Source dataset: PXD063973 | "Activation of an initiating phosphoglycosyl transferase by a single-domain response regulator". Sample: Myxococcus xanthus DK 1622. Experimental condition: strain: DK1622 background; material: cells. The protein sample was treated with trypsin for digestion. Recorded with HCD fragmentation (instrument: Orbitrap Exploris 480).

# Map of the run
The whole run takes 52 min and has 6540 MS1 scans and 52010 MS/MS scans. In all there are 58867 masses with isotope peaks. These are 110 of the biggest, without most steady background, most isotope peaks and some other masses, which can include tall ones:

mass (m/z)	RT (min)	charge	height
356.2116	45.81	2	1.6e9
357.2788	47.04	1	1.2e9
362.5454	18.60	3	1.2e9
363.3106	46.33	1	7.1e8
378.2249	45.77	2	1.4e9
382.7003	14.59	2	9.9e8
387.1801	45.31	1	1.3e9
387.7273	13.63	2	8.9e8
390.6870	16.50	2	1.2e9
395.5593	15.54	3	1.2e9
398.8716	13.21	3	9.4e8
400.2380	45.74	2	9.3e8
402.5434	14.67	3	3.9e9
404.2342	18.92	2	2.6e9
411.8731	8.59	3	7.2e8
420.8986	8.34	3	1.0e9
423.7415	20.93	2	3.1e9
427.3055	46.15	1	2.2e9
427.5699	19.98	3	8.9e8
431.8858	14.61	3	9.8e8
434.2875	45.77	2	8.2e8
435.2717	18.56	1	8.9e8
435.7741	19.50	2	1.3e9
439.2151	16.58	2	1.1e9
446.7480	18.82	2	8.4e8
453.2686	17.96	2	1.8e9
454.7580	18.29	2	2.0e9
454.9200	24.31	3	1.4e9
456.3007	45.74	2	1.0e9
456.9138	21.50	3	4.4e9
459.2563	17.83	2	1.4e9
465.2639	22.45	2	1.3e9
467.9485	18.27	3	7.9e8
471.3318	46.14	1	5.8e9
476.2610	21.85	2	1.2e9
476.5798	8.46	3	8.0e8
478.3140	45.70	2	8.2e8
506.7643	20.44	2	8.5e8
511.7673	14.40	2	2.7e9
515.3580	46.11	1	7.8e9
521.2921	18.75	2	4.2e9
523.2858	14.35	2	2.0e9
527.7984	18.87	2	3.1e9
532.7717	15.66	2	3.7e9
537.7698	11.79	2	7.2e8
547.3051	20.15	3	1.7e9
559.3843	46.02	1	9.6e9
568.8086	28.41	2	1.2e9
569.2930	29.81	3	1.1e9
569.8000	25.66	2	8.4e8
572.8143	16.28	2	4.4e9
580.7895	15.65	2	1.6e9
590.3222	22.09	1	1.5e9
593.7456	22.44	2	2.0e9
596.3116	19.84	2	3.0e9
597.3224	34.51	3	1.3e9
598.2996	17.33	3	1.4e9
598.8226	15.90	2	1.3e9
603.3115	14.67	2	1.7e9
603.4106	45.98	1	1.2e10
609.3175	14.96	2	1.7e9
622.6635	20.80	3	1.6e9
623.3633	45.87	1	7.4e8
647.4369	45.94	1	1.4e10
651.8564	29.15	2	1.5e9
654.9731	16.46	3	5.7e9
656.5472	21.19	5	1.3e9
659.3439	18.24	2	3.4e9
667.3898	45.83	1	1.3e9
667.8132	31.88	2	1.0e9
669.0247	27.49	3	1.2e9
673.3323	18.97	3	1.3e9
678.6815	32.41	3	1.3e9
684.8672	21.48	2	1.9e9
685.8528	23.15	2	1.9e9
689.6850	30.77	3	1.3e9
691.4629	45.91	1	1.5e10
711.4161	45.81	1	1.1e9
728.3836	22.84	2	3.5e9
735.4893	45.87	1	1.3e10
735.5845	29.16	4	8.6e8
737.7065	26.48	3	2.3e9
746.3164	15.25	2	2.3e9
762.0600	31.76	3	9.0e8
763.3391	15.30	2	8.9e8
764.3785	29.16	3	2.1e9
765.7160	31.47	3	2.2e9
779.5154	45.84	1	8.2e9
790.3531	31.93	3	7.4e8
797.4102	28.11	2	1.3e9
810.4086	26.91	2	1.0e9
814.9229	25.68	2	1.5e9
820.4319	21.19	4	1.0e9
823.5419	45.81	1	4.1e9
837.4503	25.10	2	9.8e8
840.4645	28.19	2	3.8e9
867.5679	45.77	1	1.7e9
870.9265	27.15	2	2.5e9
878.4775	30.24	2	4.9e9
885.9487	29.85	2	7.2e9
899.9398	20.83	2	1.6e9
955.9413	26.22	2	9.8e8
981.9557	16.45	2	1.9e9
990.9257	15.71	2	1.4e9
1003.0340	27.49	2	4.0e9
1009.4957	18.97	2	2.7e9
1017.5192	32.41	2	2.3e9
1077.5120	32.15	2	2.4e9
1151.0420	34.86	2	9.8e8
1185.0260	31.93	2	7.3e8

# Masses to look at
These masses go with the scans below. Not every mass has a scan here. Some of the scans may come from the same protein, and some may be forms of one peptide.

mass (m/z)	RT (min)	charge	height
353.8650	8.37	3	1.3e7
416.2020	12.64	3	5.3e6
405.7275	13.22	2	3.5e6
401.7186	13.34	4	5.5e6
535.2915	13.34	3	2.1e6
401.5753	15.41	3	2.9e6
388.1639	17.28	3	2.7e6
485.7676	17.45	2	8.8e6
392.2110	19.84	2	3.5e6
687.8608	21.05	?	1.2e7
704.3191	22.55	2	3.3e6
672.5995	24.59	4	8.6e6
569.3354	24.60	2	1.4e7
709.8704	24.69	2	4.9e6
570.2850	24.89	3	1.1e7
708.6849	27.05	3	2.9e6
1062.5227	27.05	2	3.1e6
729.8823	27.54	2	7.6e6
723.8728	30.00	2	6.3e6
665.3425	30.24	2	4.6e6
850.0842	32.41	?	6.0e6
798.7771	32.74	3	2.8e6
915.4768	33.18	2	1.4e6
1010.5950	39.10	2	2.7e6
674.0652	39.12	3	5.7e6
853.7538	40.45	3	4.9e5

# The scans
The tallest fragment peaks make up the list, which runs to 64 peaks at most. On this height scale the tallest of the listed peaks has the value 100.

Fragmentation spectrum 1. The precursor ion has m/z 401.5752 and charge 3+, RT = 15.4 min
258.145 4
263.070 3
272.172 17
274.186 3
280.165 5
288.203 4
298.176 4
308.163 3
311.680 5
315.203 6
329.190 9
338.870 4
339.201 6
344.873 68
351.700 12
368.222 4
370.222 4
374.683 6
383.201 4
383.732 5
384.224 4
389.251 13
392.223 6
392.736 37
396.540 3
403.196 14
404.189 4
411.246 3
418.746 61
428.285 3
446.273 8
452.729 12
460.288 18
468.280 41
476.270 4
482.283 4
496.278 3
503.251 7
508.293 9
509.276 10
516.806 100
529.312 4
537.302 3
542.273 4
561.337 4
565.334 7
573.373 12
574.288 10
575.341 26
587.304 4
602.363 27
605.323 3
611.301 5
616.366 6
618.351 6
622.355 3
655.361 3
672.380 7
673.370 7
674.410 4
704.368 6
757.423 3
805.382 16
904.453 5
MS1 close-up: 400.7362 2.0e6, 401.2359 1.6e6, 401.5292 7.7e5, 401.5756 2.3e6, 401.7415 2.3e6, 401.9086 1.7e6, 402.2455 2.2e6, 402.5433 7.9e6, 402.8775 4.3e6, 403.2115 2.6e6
Explained peaks: 329.190 y3 +PGR | 622.355 y5 +HR | 311.680 y5²⁺ | 368.222 y6²⁺ +I | 418.746 y7²⁺ +T | 516.806 y9²⁺ +PV | 344.873 y9³⁺ | 468.280 b5 | 605.323 y5-NH3 | 508.293 y9-NH3²⁺ | 280.165 int PVT-H2O | 298.176 int PVT
Proposed peptide: GLPVTIHRPGR
Certainty: 0.98
Protein: Non-ribosomal peptide synthase MxaA (MXAN_4525, Q1D3T0)
Probably mixed in: STLVGHDTFTK [z=3] - 496.278 y4 | 611.301 y5 | 805.382 y7 | 904.453 y8

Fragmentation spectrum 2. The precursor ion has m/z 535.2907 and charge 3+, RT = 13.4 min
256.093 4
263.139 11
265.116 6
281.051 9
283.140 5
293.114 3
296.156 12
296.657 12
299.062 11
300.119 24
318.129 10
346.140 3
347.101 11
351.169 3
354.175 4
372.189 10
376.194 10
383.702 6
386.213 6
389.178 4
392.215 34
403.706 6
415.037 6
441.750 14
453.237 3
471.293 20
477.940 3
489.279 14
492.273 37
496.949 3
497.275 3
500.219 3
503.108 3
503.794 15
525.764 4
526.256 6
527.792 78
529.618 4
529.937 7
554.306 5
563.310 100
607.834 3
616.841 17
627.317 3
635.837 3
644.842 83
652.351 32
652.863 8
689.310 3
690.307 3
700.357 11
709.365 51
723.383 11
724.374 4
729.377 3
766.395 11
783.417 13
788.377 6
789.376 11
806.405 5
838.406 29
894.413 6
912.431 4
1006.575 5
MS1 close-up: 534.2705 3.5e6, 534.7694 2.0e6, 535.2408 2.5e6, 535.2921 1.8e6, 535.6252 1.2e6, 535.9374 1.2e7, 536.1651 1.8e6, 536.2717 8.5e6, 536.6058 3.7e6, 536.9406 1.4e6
Explained peaks: 1006.575 y9 | 503.794 y9²⁺ | 616.841 y11²⁺ +PE | 652.351 y12²⁺ +A | 477.940 y13³⁺ +K | 496.949 y14³⁺ +G | 372.189 b4 | 729.377 b14²⁺ | 607.834 y11-H2O²⁺ | 283.140 b3-H2O | 354.175 b4-H2O | 529.618 prec-NH3³⁺
Proposed peptide: DGKAPEPGALRDHLK
Certainty: 0.90
Protein: Non-ribosomal peptide synthase MxaA (MXAN_4525, Q1D3T0)
Probably mixed in: AC(+57.02)DAYLSGGR [z=2] - 347.101 b3 | 376.194 y4 | 489.279 y5 | 723.383 y7 | 838.406 y8

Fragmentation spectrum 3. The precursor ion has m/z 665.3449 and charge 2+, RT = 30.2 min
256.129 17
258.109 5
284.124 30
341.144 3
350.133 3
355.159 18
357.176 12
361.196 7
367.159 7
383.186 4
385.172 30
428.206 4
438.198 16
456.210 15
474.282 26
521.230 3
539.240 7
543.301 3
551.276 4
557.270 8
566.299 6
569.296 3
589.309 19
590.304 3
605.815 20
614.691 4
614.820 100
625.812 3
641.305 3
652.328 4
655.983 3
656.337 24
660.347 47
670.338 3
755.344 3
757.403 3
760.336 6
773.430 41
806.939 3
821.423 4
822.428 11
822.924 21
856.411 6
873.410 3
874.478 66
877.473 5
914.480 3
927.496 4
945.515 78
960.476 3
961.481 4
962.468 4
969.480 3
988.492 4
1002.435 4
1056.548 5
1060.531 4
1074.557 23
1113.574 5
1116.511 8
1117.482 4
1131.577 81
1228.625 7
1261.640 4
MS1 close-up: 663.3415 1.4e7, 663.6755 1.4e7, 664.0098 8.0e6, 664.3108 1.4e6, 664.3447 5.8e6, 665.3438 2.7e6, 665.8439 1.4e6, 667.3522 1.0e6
Explained peaks: 361.196 y2 +WR | 474.282 y3 +I | 589.309 y4 +D | 660.347 y5 +A | 773.430 y6 +L | 874.478 y7 +T | 945.515 y8 +A | 1074.557 y9 +E | 1131.577 y10 +G | 1228.625 y11 +P | 614.820 y11²⁺ | 256.129 b3 +TPG | 385.172 b4 +E | 456.210 b5 +A | 670.338 b7 +TL | 856.411 b9 +AD | 969.480 b10 +I | 927.496 y8-H2O | 1056.548 y9-H2O | 1113.574 y10-H2O | 605.815 y11-H2O²⁺ | 367.159 b4-H2O | 438.198 b5-H2O | 539.240 b6-H2O | 652.328 b7-H2O | 357.176 a4 | 656.337 prec-H2O²⁺ | 258.109 int GEA | 284.124 int PGE | 355.159 int PGEA | 569.296 int PGEATL
Proposed peptide: TPGEATLADIWR
Certainty: 0.99
Protein: Non-ribosomal peptide synthase MxaA (MXAN_4525, Q1D3T0)

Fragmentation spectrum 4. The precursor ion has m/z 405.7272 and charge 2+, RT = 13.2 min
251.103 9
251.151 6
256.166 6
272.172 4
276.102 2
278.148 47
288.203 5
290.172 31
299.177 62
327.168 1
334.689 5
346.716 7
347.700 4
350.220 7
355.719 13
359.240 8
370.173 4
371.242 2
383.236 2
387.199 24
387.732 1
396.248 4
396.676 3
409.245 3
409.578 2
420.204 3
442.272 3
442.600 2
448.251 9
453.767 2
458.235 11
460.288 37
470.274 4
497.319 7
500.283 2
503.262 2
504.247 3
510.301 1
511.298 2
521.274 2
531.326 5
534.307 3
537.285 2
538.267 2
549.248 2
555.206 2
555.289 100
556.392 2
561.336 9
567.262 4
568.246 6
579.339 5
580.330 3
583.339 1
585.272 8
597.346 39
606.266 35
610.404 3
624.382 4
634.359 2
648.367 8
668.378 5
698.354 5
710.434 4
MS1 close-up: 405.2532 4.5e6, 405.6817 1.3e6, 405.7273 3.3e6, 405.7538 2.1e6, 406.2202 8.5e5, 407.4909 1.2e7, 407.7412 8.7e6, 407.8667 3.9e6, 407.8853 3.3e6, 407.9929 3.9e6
Explained peaks: 387.199 y3 +PDR | 458.235 y4 +A | 555.289 y5 +P | 278.148 y5²⁺ | 668.378 y6 +L | 334.689 y6²⁺ | 256.166 b3 +AAL | 370.173 y3-NH3 | 537.285 y5-H2O | 538.267 y5-NH3
Proposed peptide: AALPAPDR
Certainty: 0.95
Protein: Non-ribosomal peptide synthase MxaA (MXAN_4525, Q1D3T0)

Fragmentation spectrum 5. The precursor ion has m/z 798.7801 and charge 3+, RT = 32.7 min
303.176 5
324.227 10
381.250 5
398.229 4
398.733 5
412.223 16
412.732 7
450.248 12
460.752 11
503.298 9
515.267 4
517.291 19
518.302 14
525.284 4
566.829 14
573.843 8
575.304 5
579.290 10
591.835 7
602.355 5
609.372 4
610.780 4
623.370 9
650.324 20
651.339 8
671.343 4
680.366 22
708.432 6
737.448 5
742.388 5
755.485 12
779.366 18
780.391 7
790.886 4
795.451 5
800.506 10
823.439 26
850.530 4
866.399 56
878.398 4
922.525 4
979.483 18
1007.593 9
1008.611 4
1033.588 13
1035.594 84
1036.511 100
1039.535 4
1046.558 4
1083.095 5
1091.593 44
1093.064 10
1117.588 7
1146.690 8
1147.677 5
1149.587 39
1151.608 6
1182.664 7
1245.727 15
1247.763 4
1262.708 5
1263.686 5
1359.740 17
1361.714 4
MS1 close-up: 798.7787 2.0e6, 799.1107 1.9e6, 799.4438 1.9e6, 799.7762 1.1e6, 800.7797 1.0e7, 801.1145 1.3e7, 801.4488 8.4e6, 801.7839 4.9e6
Explained peaks: 303.176 y2 +QR | 450.248 y3 +F | 579.290 y4 +E | 650.324 y5 +A | 779.366 y6 +E | 866.399 y7 +S | 979.483 y8 +L | 1036.511 y9 +G | 1149.587 y10 +L | 575.304 y10²⁺ | 1359.740 y12 +PL | 680.366 y12²⁺ | 1091.593 y20²⁺ | 850.530 b8 | 1035.594 b10 +GQ | 518.302 b10²⁺ | 566.829 b11²⁺ +P | 1245.727 b12 +L | 623.370 b12²⁺ | 708.432 b14²⁺ +LG | 1046.558 b20²⁺ | 324.227 int PLL | 381.250 int PLLG
Proposed peptide: IVPVRGDIGQPLLGLSEAEFQR
Certainty: 0.90
Protein: Non-ribosomal peptide synthase MxaA (MXAN_4525, Q1D3T0)

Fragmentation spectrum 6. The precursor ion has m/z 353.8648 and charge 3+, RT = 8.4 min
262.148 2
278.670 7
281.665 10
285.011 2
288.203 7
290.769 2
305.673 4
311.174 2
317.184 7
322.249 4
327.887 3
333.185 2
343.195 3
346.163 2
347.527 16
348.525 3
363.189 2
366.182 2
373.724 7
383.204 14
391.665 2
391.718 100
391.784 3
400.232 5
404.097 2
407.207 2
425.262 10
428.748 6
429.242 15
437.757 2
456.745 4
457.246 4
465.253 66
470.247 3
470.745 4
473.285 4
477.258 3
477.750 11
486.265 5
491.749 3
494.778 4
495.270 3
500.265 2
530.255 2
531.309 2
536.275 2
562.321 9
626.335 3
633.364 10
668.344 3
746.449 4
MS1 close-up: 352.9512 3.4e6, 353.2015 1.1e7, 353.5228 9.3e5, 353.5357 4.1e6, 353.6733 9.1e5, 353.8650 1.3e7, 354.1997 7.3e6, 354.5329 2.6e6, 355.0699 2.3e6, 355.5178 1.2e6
Explained peaks: 288.203 y2 +LR | 425.262 y3 +H | 562.321 y4 +H | 281.665 y4²⁺ | 633.364 y5 +A | 317.184 y5²⁺ | 746.449 y6 +L | 373.724 y6²⁺ | 437.757 y7²⁺ +Q | 494.778 y8²⁺ +N | 429.242 y7-NH3²⁺ | 486.265 y8-NH3²⁺ | 346.163 int AHH
Proposed peptide: ANQLAHHLR
Certainty: 0.99
Protein: Non-ribosomal peptide synthase MxaA (MXAN_4525, Q1D3T0)

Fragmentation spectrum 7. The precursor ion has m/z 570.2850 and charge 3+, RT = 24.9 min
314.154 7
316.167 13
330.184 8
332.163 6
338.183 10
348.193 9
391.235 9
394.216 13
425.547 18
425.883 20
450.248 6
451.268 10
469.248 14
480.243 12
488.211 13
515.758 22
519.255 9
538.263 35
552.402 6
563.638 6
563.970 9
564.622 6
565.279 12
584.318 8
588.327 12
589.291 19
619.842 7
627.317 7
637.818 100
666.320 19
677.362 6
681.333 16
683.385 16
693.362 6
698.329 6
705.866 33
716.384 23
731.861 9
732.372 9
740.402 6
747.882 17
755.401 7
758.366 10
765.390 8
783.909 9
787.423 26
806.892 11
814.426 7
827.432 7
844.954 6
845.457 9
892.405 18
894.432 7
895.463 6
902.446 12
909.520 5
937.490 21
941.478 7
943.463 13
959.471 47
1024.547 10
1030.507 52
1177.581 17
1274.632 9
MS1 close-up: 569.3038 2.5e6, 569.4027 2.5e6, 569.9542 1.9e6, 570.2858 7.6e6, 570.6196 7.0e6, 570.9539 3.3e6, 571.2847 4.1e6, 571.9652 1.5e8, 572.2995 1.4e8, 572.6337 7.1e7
Explained peaks: 338.183 y2 +YR | 451.268 y3 +L | 588.327 y4 +H | 330.184 y5²⁺ +A | 716.384 y6 +G | 787.423 y7 +A | 394.216 y7²⁺ | 902.446 y8 +D | 959.471 y9 +G | 480.243 y9²⁺ | 1030.507 y10 +A | 515.758 y10²⁺ | 1177.581 y11 +F | 589.291 y11²⁺ | 1274.632 y12 +P | 637.818 y12²⁺ | 681.333 y13²⁺ +S | 731.861 y14²⁺ +T | 348.193 b3 +FVT | 732.372 b7-H2O | 316.167 int PFA | 332.163 int SPF | 488.211 int PFAGD
Proposed peptide: FVTSPFAGDAGAHLYR
Certainty: 0.99
Protein: Non-ribosomal peptide synthase MxaA (MXAN_4525, Q1D3T0)

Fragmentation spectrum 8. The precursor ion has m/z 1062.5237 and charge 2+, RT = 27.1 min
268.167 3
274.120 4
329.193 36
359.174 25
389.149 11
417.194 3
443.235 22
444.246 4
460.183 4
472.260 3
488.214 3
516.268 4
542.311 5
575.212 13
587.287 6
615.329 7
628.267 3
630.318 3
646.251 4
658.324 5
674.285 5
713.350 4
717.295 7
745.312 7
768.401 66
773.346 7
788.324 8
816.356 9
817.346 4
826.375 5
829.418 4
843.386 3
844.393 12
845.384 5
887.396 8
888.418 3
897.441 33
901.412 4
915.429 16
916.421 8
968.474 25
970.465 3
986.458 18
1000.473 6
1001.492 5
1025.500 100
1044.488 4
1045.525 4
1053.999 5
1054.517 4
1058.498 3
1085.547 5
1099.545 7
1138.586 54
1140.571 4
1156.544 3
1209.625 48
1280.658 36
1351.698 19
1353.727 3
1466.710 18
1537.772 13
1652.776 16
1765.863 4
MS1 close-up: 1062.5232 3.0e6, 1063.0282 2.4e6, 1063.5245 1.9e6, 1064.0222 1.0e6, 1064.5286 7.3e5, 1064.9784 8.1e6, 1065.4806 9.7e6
Explained peaks: 329.193 y3 +PGR | 443.235 y4 +N | 542.311 y5 +V | 768.401 y7 +PE | 897.441 y8 +E | 968.474 y9 +A | 1025.500 y10 +G | 1138.586 y11 +L | 1209.625 y12 +A | 1280.658 y13 +A | 1351.698 y14 +A | 1466.710 y15 +D | 1537.772 y16 +A | 1652.776 y17 +D | 1765.863 y18 +L | 359.174 b3 +VVC(+57.02) | 472.260 b4 +L | 587.287 b5 +D | 658.324 b6 +A | 773.346 b7 +D | 844.393 b8 +A | 915.429 b9 +A | 986.458 b10 +A | 1099.545 b11 +L | 826.375 b8-H2O | 1053.999 prec-NH3²⁺ | 274.120 int C(+57.02)L | 389.149 int C(+57.02)LD | 460.183 int C(+57.02)LDA | 488.214 int VC(+57.02)LD
Proposed peptide: VVC(+57.02)LDADAAALGAEPEVNPGR
Certainty: 0.99
Protein: Non-ribosomal peptide synthase MxaA (MXAN_4525, Q1D3T0)

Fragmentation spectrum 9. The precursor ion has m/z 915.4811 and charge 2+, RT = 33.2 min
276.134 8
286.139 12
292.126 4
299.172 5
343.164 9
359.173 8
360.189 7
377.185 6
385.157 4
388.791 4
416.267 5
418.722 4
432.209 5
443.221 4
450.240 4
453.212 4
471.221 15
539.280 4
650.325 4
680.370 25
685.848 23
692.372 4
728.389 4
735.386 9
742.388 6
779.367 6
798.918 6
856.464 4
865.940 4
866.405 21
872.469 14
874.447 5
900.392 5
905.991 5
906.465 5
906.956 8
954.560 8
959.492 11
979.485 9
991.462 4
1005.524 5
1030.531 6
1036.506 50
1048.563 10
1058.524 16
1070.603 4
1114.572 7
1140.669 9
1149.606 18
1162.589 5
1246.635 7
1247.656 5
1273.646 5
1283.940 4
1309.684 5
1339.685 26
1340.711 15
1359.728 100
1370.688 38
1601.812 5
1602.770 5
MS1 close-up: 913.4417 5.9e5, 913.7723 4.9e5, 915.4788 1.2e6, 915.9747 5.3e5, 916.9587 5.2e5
Relative to scan 5, this peptide measures about 564.37 Da lighter. Recurring here: that scan's y5, y6, y7, y8, y9, y10, y12 and y12²⁺. Shifted by that mass: that scan's b10 to 471.221 (b5 here).
Explained peaks: 450.240 y3 +FQR | 650.325 y5 +AE | 779.367 y6 +E | 866.405 y7 +S | 979.485 y8 +L | 1036.506 y9 +G | 1149.606 y10 +L | 1359.728 y12 +PL | 680.370 y12²⁺ | 286.139 b3 +GDI | 343.164 b4 +G | 471.221 b5 +Q | 735.386 y13-H2O²⁺ | 453.212 b5-H2O | 1162.589 b12-H2O | 906.465 prec-H2O²⁺ | 906.956 prec-NH3²⁺ | 276.134 int FQ | 299.172 int IGQ
Proposed peptide: GDIGQPLLGLSEAEFQR
Certainty: 0.90
Protein: Non-ribosomal peptide synthase MxaA (MXAN_4525, Q1D3T0)
Probably mixed in: SEGSVPGWASPMLDGALR [z=2] - 872.469 y8 | 959.492 y9 | 1030.531 y10 | 1370.688 y13

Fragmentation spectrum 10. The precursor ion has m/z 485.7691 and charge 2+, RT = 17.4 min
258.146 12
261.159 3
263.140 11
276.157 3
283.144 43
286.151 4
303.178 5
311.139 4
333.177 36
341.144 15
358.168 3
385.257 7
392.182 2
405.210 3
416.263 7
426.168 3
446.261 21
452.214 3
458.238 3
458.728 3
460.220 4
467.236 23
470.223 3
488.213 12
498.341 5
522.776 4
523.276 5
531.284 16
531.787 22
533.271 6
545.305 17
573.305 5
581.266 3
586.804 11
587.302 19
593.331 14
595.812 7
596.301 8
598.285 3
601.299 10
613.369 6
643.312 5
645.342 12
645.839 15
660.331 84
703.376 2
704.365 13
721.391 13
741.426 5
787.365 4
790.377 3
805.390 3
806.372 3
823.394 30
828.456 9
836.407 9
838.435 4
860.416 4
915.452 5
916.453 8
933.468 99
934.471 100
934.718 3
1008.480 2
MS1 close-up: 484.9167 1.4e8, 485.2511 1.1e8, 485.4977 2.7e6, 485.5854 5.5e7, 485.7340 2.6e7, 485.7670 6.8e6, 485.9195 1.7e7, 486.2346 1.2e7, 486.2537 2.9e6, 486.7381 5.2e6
Explained peaks: 385.257 y3 +PLR | 498.341 y4 +I | 613.369 y5 +D | 741.426 y7 +GA | 828.456 y8 +S | 358.168 b5
Proposed peptide: AASGADIPLR
Certainty: 0.90
Protein: Non-ribosomal peptide synthase MxaA (MXAN_4525, Q1D3T0)
Probably mixed in: YVEKPDQFIGEK [z=3] - 263.140 b2 | 276.157 y2 | 333.177 y3 | 392.182 b3 | 446.261 y4 | 593.331 y5 | 721.391 y6 | 860.416 b7 | 933.468 y8

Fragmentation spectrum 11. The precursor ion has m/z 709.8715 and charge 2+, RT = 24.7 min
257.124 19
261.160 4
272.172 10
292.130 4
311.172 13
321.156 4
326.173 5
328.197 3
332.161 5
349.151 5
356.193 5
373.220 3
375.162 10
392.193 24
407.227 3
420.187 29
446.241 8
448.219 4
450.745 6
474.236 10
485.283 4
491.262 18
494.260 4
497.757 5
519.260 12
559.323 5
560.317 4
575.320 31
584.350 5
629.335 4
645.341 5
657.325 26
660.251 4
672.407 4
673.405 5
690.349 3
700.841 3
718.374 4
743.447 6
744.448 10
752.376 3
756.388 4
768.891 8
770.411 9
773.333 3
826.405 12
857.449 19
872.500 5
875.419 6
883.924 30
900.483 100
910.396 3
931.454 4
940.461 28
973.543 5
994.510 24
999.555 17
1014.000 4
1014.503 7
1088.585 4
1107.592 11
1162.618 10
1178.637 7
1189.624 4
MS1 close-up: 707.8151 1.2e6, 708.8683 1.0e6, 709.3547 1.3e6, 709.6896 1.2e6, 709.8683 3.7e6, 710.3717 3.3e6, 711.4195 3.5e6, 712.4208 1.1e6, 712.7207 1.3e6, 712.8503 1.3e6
Explained peaks: 407.227 y3 +YPK | 575.320 y5 +PA | 690.349 y6 +D | 900.483 y8 +PL | 450.745 y8²⁺ | 999.555 y9 +V | 1162.618 y10 +Y | 257.124 b4 | 420.187 b5 +Y | 519.260 b6 +V | 826.405 b9-H2O | 994.510 b11-H2O | 392.193 a5 | 491.262 a6 | 292.130 int GAY | 326.173 int PLD | 332.161 int PAY | 349.151 int GGAY | 494.260 int PLDPA | 657.325 int PLDPAY
Proposed peptide: AGGAYVPLDPAYPK
Certainty: 0.90
Protein: Non-ribosomal peptide synthase MxaA (MXAN_4525, Q1D3T0)
Probably mixed in: VFIDDTEQALHSGEVNVPR [z=3] - 272.172 y2 | 485.283 y4 | 584.350 y5 | 770.411 y7 | 857.449 y8 | 1107.592 y10

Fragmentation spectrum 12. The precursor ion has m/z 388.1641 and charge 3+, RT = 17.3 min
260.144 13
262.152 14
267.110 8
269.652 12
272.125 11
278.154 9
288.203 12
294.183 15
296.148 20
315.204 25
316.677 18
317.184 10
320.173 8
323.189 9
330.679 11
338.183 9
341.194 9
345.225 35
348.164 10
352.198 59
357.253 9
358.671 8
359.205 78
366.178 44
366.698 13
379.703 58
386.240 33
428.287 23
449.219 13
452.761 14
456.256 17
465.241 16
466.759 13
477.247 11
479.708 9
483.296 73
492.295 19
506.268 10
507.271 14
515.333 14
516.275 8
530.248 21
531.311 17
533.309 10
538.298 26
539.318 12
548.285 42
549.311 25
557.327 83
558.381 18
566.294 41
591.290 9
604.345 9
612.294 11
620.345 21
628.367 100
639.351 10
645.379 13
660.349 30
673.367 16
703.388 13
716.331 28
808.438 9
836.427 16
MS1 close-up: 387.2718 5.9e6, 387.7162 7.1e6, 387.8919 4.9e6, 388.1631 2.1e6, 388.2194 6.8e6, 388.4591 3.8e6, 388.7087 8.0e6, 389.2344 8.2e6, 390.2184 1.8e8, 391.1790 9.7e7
Explained peaks: 530.248 y4 | 716.331 y5 +W | 358.671 y5²⁺ | 479.708 y7-H2O²⁺
Proposed peptide: ADEMWSHMR
Certainty: 0.90
Protein: Non-ribosomal peptide synthase MxaA (MXAN_4525, Q1D3T0)

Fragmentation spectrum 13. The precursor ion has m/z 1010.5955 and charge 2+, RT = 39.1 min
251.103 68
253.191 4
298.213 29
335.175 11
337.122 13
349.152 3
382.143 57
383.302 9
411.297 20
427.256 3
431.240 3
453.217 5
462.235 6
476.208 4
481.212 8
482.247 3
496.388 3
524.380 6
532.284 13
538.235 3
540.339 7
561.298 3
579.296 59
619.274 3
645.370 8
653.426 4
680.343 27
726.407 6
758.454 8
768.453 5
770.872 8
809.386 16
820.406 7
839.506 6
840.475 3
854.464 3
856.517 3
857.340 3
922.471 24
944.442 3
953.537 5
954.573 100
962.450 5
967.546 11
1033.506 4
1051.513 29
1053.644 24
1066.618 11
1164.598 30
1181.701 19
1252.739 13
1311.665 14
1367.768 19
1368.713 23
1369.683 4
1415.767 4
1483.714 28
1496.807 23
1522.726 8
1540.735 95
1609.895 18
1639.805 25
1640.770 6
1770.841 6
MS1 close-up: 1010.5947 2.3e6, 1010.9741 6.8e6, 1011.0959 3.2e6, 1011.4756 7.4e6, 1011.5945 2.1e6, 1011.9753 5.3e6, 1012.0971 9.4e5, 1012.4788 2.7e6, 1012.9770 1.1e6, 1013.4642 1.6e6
Explained peaks: 431.240 y3 +QQR | 532.284 y4 +T | 645.370 y5 +L | 758.454 y6 +L | 954.573 y8 +PV | 1053.644 y9 +V | 1181.701 y10 +Q | 1252.739 y11 +A | 1367.768 y12 +D | 1496.807 y13 +E | 1609.895 y14 +L | 298.213 b3 +LAL | 411.297 b4 +I | 524.380 b5 +L | 653.426 b6 +E | 768.453 b7 +D | 967.546 b9 +AQ | 1066.618 b10 +V | 839.506 y7-H2O | 383.302 a4 | 496.388 a5
Proposed peptide: LALILEDAQVPVLLTQQR
Certainty: 0.99
Protein: Non-ribosomal peptide synthase MxaA (MXAN_4525, Q1D3T0)
Probably mixed in: SYMVGNGFLELETPFMGK [z=2] - 251.103 b2 | 335.175 y3 | 382.143 b3 | 481.212 b4 | 482.247 y4 | 538.235 b5 | 579.296 y5 | 680.343 y6 | 809.386 y7 | 922.471 y8 | 1051.513 y9 | 1164.598 y10 | 1311.665 y11

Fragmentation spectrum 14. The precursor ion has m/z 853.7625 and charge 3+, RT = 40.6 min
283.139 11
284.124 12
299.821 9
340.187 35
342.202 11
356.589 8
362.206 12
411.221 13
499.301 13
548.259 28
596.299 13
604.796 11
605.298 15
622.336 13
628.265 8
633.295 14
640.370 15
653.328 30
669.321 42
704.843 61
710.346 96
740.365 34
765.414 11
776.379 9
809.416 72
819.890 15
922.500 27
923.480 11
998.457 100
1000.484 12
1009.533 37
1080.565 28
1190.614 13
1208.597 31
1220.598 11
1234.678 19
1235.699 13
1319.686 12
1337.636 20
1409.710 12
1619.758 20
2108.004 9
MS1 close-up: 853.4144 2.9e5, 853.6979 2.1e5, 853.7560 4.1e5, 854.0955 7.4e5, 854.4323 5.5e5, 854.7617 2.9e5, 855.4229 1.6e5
Explained peaks: 362.206 y3 +QSK | 596.299 y5 +YA | 653.328 y6 +G | 710.346 y7 +G | 809.416 y8 +V | 922.500 y9 +L | 1009.533 y10 +S | 1080.565 y11 +A | 998.457 b8 | 548.259 b9²⁺ +P | 1208.597 b10 +L | 604.796 b10²⁺ | 1337.636 b11 +E | 669.321 b11²⁺ | 704.843 b12²⁺ +A | 740.365 b13²⁺ +A | 1619.758 b15-H2O | 340.187 int EPL | 411.221 int PLEA | 605.298 b10²⁺ isotope
Proposed peptide: (-17.03)-QLPFREDEPLEAAASLVGGYAQSK
Certainty: 0.99
Protein: Non-ribosomal peptide synthase MxaA (MXAN_4525, Q1D3T0)

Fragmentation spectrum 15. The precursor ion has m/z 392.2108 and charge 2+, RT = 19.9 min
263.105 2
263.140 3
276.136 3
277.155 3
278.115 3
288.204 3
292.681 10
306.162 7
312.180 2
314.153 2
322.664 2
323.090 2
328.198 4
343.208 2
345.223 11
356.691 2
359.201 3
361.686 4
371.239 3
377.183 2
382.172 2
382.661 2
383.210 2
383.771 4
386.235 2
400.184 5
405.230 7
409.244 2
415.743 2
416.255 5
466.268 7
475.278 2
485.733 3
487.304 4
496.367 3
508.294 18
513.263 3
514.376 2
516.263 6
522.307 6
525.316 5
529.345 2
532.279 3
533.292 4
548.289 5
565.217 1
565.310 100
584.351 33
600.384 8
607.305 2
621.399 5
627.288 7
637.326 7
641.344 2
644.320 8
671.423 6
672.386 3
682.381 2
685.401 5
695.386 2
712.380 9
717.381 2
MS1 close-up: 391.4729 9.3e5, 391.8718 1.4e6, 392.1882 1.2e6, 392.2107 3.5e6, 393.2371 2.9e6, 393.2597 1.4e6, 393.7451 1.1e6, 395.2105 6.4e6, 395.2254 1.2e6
Explained peaks: 288.204 y2 +LR | 345.223 y3 +G | 508.294 y4 +Y | 565.310 y5 +G | 712.380 y6 +F | 356.691 y6²⁺ | 276.136 b3 +AFG | 328.198 y3-NH3 | 548.289 y5-NH3 | 383.210 prec-H2O²⁺ | 278.115 int GYG
Proposed peptide: AFGYGLR
Certainty: 0.99
Protein: Non-ribosomal peptide synthase MxaA (MXAN_4525, Q1D3T0)

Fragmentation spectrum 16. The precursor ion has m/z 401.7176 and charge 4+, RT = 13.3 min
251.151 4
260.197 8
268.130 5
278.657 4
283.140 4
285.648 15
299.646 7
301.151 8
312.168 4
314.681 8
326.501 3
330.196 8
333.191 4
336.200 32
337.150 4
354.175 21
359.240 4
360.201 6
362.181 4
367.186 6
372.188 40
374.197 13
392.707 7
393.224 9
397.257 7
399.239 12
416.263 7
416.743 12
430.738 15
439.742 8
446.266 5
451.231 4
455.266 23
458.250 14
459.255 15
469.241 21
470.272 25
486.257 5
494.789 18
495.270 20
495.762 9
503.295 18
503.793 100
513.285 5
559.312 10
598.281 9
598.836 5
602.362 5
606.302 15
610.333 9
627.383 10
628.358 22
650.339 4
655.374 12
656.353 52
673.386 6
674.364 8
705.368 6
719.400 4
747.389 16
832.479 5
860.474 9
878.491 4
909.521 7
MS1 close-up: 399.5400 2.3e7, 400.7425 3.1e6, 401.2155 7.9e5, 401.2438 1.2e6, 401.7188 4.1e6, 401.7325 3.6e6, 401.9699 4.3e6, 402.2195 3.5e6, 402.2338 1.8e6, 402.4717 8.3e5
Explained peaks: 260.197 y2 +LK | 397.257 y3 +H | 909.521 y8 | 455.266 y8²⁺ | 503.793 y9²⁺ +P | 336.200 y9³⁺ | 301.151 b3 +DGK | 372.188 b4 +A | 469.241 b5 +P | 598.281 b6 +E | 299.646 b6²⁺ | 446.266 y8-H2O²⁺ | 494.789 y9-H2O²⁺ | 559.312 y10-H2O²⁺ | 283.140 b3-H2O | 354.175 b4-H2O | 451.231 b5-H2O | 251.151 int HL | 610.333 int PGALRD
Proposed peptide: DGKAPEPGALRDHLK
Certainty: 0.99
Protein: Non-ribosomal peptide synthase MxaA (MXAN_4525, Q1D3T0)

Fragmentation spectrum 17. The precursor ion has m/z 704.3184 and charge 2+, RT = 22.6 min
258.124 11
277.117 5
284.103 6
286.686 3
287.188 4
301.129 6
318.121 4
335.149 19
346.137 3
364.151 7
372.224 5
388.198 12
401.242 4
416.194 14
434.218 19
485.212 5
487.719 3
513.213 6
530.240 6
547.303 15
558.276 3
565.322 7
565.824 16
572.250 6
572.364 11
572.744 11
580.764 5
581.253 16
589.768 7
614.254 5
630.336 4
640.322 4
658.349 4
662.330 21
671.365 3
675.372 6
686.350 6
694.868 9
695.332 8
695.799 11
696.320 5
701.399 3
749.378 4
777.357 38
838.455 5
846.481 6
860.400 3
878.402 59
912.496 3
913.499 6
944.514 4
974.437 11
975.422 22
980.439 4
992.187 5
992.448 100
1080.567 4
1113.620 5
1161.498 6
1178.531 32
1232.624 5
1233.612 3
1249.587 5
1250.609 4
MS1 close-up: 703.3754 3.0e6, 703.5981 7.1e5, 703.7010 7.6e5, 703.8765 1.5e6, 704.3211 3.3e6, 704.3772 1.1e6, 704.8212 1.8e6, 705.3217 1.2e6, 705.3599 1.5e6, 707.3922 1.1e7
Explained peaks: 335.149 y2 +C(+57.02)R | 434.218 y3 +V | 547.303 y4 +L | 662.330 y5 +D | 777.357 y6 +D | 878.402 y7 +T | 992.448 y8 +N | 1178.531 y9 +W | 589.768 y9²⁺ | 416.194 b4 | 530.240 b5 +N | 974.437 b9 | 318.121 y2-NH3 | 860.400 y7-H2O | 975.422 y8-NH3 | 487.719 y8-H2O²⁺ | 1161.498 y9-NH3 | 580.764 y9-H2O²⁺ | 581.253 y9-NH3²⁺ | 513.213 b5-NH3 | 614.254 b6-NH3 | 388.198 a4 | 695.799 prec-NH3²⁺ | 258.124 int AW | 301.129 int WN
Proposed peptide: TGAWNTDDLVC(+57.02)R
Certainty: 0.99
Protein: Non-ribosomal peptide synthase MxaA (MXAN_4525, Q1D3T0)

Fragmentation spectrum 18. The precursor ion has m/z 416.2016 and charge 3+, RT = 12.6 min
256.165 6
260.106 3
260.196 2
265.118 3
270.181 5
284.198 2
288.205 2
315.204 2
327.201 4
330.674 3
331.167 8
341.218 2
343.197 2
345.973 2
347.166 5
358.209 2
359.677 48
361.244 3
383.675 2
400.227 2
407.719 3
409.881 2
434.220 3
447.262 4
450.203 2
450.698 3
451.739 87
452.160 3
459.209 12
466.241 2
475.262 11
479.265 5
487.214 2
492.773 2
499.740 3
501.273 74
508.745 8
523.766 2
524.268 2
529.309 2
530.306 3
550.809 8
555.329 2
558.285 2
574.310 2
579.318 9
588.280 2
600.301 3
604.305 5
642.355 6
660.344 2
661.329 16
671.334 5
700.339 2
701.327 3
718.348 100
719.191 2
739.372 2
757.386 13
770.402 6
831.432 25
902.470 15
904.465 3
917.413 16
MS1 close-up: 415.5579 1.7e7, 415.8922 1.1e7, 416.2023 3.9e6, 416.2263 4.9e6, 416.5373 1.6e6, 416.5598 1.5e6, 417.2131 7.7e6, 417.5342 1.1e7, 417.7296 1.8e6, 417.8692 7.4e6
Explained peaks: 260.196 y2 +LK | 361.244 y3 +T | 555.329 y5 +GH | 642.355 y6 +S | 757.386 y7 +D | 917.413 y8 +C(+57.02) | 459.209 y8²⁺ | 508.745 y9²⁺ +V | 558.285 y10²⁺ +V | 739.372 y7-H2O | 450.203 y8-H2O²⁺ | 450.698 y8-NH3²⁺ | 499.740 y9-H2O²⁺
Proposed peptide: MVVC(+57.02)DSGHTLK
Certainty: 0.90
Protein: Non-ribosomal peptide synthase MxaA (MXAN_4525, Q1D3T0)
Probably mixed in: SGVVAIGGEKDGR [z=3] - 343.197 b4 | 347.166 y3 | 475.262 y4 | 604.305 y5 | 661.329 y6 | 718.348 y7 | 770.402 b9 | 831.432 y8 | 902.470 y9

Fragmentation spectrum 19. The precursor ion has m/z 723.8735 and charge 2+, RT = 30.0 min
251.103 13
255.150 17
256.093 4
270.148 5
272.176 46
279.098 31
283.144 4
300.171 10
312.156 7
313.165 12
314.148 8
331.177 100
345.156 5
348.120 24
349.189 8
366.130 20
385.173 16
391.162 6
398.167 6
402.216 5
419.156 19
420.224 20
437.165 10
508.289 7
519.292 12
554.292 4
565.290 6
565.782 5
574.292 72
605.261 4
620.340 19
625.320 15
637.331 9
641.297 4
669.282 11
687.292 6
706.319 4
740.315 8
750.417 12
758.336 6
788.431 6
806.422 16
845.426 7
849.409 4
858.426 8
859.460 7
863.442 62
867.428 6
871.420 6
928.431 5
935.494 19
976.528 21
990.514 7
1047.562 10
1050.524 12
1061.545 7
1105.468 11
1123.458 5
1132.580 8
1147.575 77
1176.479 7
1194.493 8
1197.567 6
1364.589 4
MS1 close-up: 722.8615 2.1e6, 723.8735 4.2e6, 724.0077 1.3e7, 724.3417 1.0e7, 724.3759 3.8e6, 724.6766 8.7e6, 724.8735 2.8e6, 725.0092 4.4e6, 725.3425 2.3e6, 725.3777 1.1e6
Explained peaks: 508.289 y4 | 637.331 y5 +E | 750.417 y6 +L | 935.494 y8 +GQ | 1050.524 y9 +D | 1147.575 y10 +P | 574.292 y10²⁺ | 300.171 b2 +WL | 565.290 y10-H2O²⁺ | 565.782 y10-NH3²⁺ | 272.176 a2 | 398.167 int PDGQ
Proposed peptide: WLPDGQLEYLGR
Certainty: 0.99
Protein: Non-ribosomal peptide synthase MxaA (MXAN_4525, Q1D3T0)

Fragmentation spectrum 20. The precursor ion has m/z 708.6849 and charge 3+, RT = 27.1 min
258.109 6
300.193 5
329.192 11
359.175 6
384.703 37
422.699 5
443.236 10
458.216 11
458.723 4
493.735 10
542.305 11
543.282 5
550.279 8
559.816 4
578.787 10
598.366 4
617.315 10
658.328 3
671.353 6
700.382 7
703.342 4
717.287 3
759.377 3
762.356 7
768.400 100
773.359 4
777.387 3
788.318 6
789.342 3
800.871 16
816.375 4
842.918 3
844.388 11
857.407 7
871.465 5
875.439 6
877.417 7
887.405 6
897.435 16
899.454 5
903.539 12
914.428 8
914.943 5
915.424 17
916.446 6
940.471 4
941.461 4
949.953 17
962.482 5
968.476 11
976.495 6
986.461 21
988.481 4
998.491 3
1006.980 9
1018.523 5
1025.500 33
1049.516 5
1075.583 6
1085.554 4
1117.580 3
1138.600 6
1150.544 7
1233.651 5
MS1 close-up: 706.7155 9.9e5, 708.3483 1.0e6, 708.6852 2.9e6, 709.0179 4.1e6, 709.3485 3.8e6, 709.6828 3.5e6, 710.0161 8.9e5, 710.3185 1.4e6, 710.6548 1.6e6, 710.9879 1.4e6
The same neutral mass as scan 8, at another charge and at about the same time. The peaks in common include scan 8's b10, y3, y4, y5, y7, y8, y9 and y10.
Explained peaks: 329.192 y3 +PGR | 443.236 y4 +N | 542.305 y5 +V | 671.353 y6 +E | 768.400 y7 +P | 384.703 y7²⁺ | 897.435 y8 +E | 968.476 y9 +A | 1025.500 y10 +G | 359.175 b3 +VVC(+57.02) | 658.328 b6 +LDA | 844.388 b8 +DA | 915.424 b9 +A | 986.461 b10 +A | 258.109 int ADA
Proposed peptide: VVC(+57.02)LDADAAALGAEPEVNPGR
Certainty: 0.99
Protein: Non-ribosomal peptide synthase MxaA (MXAN_4525, Q1D3T0)

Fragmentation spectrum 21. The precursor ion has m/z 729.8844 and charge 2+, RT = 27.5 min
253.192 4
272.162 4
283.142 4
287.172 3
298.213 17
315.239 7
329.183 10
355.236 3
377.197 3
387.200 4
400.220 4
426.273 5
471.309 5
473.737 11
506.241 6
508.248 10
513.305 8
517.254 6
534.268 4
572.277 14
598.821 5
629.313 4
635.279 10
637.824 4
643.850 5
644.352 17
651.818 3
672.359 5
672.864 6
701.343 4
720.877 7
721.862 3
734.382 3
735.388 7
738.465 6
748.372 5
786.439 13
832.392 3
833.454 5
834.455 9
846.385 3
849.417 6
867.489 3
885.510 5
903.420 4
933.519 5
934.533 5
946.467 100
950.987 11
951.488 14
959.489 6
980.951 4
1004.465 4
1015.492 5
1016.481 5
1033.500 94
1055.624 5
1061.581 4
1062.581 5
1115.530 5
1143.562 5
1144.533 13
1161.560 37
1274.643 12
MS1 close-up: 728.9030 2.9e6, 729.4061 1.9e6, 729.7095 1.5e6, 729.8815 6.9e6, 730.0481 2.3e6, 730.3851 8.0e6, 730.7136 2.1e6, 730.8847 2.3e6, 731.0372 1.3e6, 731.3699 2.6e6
Explained peaks: 377.197 y3 +MAR | 506.241 y4 +E | 635.279 y5 +E | 748.372 y6 +L | 849.417 y7 +T | 946.467 y8 +P | 473.737 y8²⁺ | 1033.500 y9 +S | 517.254 y9²⁺ | 1161.560 y10 +Q | 1274.643 y11 +L | 637.824 y11²⁺ | 298.213 b3 +ALL | 426.273 b4 +Q | 513.305 b5 +S | 832.392 y7-NH3 | 1015.492 y9-H2O | 1016.481 y9-NH3 | 508.248 y9-H2O²⁺ | 1144.533 y10-NH3 | 572.277 y10-H2O²⁺ | 629.313 y11-NH3²⁺ | 720.877 prec-H2O²⁺ | 329.183 int LQS | 355.236 int LLQ
Proposed peptide: ALLQSPTLEEMAR
Certainty: 0.99
Protein: Non-ribosomal peptide synthase MxaA (MXAN_4525, Q1D3T0)
Probably mixed in: LGPGAQVVTVFPDR [z=2] - 387.200 y3 | 534.268 y4 | 734.382 y6 | 833.454 y7

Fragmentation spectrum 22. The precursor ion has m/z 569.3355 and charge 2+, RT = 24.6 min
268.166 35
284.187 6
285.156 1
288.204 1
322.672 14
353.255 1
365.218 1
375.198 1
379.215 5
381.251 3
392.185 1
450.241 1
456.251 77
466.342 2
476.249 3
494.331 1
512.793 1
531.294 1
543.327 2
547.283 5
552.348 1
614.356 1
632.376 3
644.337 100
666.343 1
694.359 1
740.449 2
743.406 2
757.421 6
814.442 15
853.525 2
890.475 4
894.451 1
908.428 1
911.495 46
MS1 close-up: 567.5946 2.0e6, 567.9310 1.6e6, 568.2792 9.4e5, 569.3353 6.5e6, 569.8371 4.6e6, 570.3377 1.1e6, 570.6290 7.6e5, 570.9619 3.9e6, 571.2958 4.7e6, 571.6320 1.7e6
Explained peaks: 375.198 y3 +EAR | 476.249 y4 +T | 547.283 y5 +A | 644.337 y6 +P | 322.672 y6²⁺ | 757.421 y7 +L | 379.215 y7²⁺ | 814.442 y8 +G | 911.495 y9 +P | 456.251 y9²⁺ | 512.793 y10²⁺ +L | 381.251 b4 | 494.331 b5 +L | 353.255 a4 | 466.342 a5 | 268.166 int LPG | 365.218 int PGLP
Proposed peptide: LLPGLPATEAR
Certainty: 0.99
Protein: Non-ribosomal peptide synthase MxaA (MXAN_4525, Q1D3T0)

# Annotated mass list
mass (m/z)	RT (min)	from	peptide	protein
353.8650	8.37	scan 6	ANQLAHHLR	Non-ribosomal peptide synthase MxaA (Q1D3T0)
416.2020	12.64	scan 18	MVVC(+57.02)DSGHTLK	Non-ribosomal peptide synthase MxaA (Q1D3T0)
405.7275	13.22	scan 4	AALPAPDR	Non-ribosomal peptide synthase MxaA (Q1D3T0)
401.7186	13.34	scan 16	DGKAPEPGALRDHLK	Non-ribosomal peptide synthase MxaA (Q1D3T0)
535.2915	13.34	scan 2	DGKAPEPGALRDHLK	Non-ribosomal peptide synthase MxaA (Q1D3T0)
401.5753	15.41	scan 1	GLPVTIHRPGR	Non-ribosomal peptide synthase MxaA (Q1D3T0)
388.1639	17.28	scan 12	ADEMWSHMR	Non-ribosomal peptide synthase MxaA (Q1D3T0)
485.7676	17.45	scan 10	AASGADIPLR	Non-ribosomal peptide synthase MxaA (Q1D3T0)
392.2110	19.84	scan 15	AFGYGLR	Non-ribosomal peptide synthase MxaA (Q1D3T0)
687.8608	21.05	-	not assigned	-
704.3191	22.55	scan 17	TGAWNTDDLVC(+57.02)R	Non-ribosomal peptide synthase MxaA (Q1D3T0)
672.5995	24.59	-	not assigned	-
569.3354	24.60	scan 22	LLPGLPATEAR	Non-ribosomal peptide synthase MxaA (Q1D3T0)
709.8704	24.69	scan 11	AGGAYVPLDPAYPK	Non-ribosomal peptide synthase MxaA (Q1D3T0)
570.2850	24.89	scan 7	FVTSPFAGDAGAHLYR	Non-ribosomal peptide synthase MxaA (Q1D3T0)
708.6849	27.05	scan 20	VVC(+57.02)LDADAAALGAEPEVNPGR	Non-ribosomal peptide synthase MxaA (Q1D3T0)
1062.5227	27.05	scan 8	VVC(+57.02)LDADAAALGAEPEVNPGR	Non-ribosomal peptide synthase MxaA (Q1D3T0)
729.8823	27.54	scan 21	ALLQSPTLEEMAR	Non-ribosomal peptide synthase MxaA (Q1D3T0)
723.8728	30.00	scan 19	WLPDGQLEYLGR	Non-ribosomal peptide synthase MxaA (Q1D3T0)
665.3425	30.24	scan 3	TPGEATLADIWR	Non-ribosomal peptide synthase MxaA (Q1D3T0)
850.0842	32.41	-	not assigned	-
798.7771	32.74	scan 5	IVPVRGDIGQPLLGLSEAEFQR	Non-ribosomal peptide synthase MxaA (Q1D3T0)
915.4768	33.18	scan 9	GDIGQPLLGLSEAEFQR	Non-ribosomal peptide synthase MxaA (Q1D3T0)
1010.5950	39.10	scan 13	LALILEDAQVPVLLTQQR	Non-ribosomal peptide synthase MxaA (Q1D3T0)
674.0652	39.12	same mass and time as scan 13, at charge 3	LALILEDAQVPVLLTQQR	Non-ribosomal peptide synthase MxaA (Q1D3T0)
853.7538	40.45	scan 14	(-17.03)-QLPFREDEPLEAAASLVGGYAQSK	Non-ribosomal peptide synthase MxaA (Q1D3T0)

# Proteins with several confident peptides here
- Scans 1, 2, 3, 4, 5, 6, 7, 8, 9, 10, 11, 12, 13, 14, 15, 16, 17, 18, 19, 20, 21 and 22: 20 peptides of Non-ribosomal peptide synthase MxaA (MXAN_4525, Q1D3T0). These scans cover residues 571-579, 609-622, 625-674, 891-906, 913-924, 976-990, 1019-1026, 1040-1051, 1084-1106, 1210-1231, 1292-1315, 1329-1339, 1346-1357, 1411-1426 and 1469-1479 of its 1515 residues.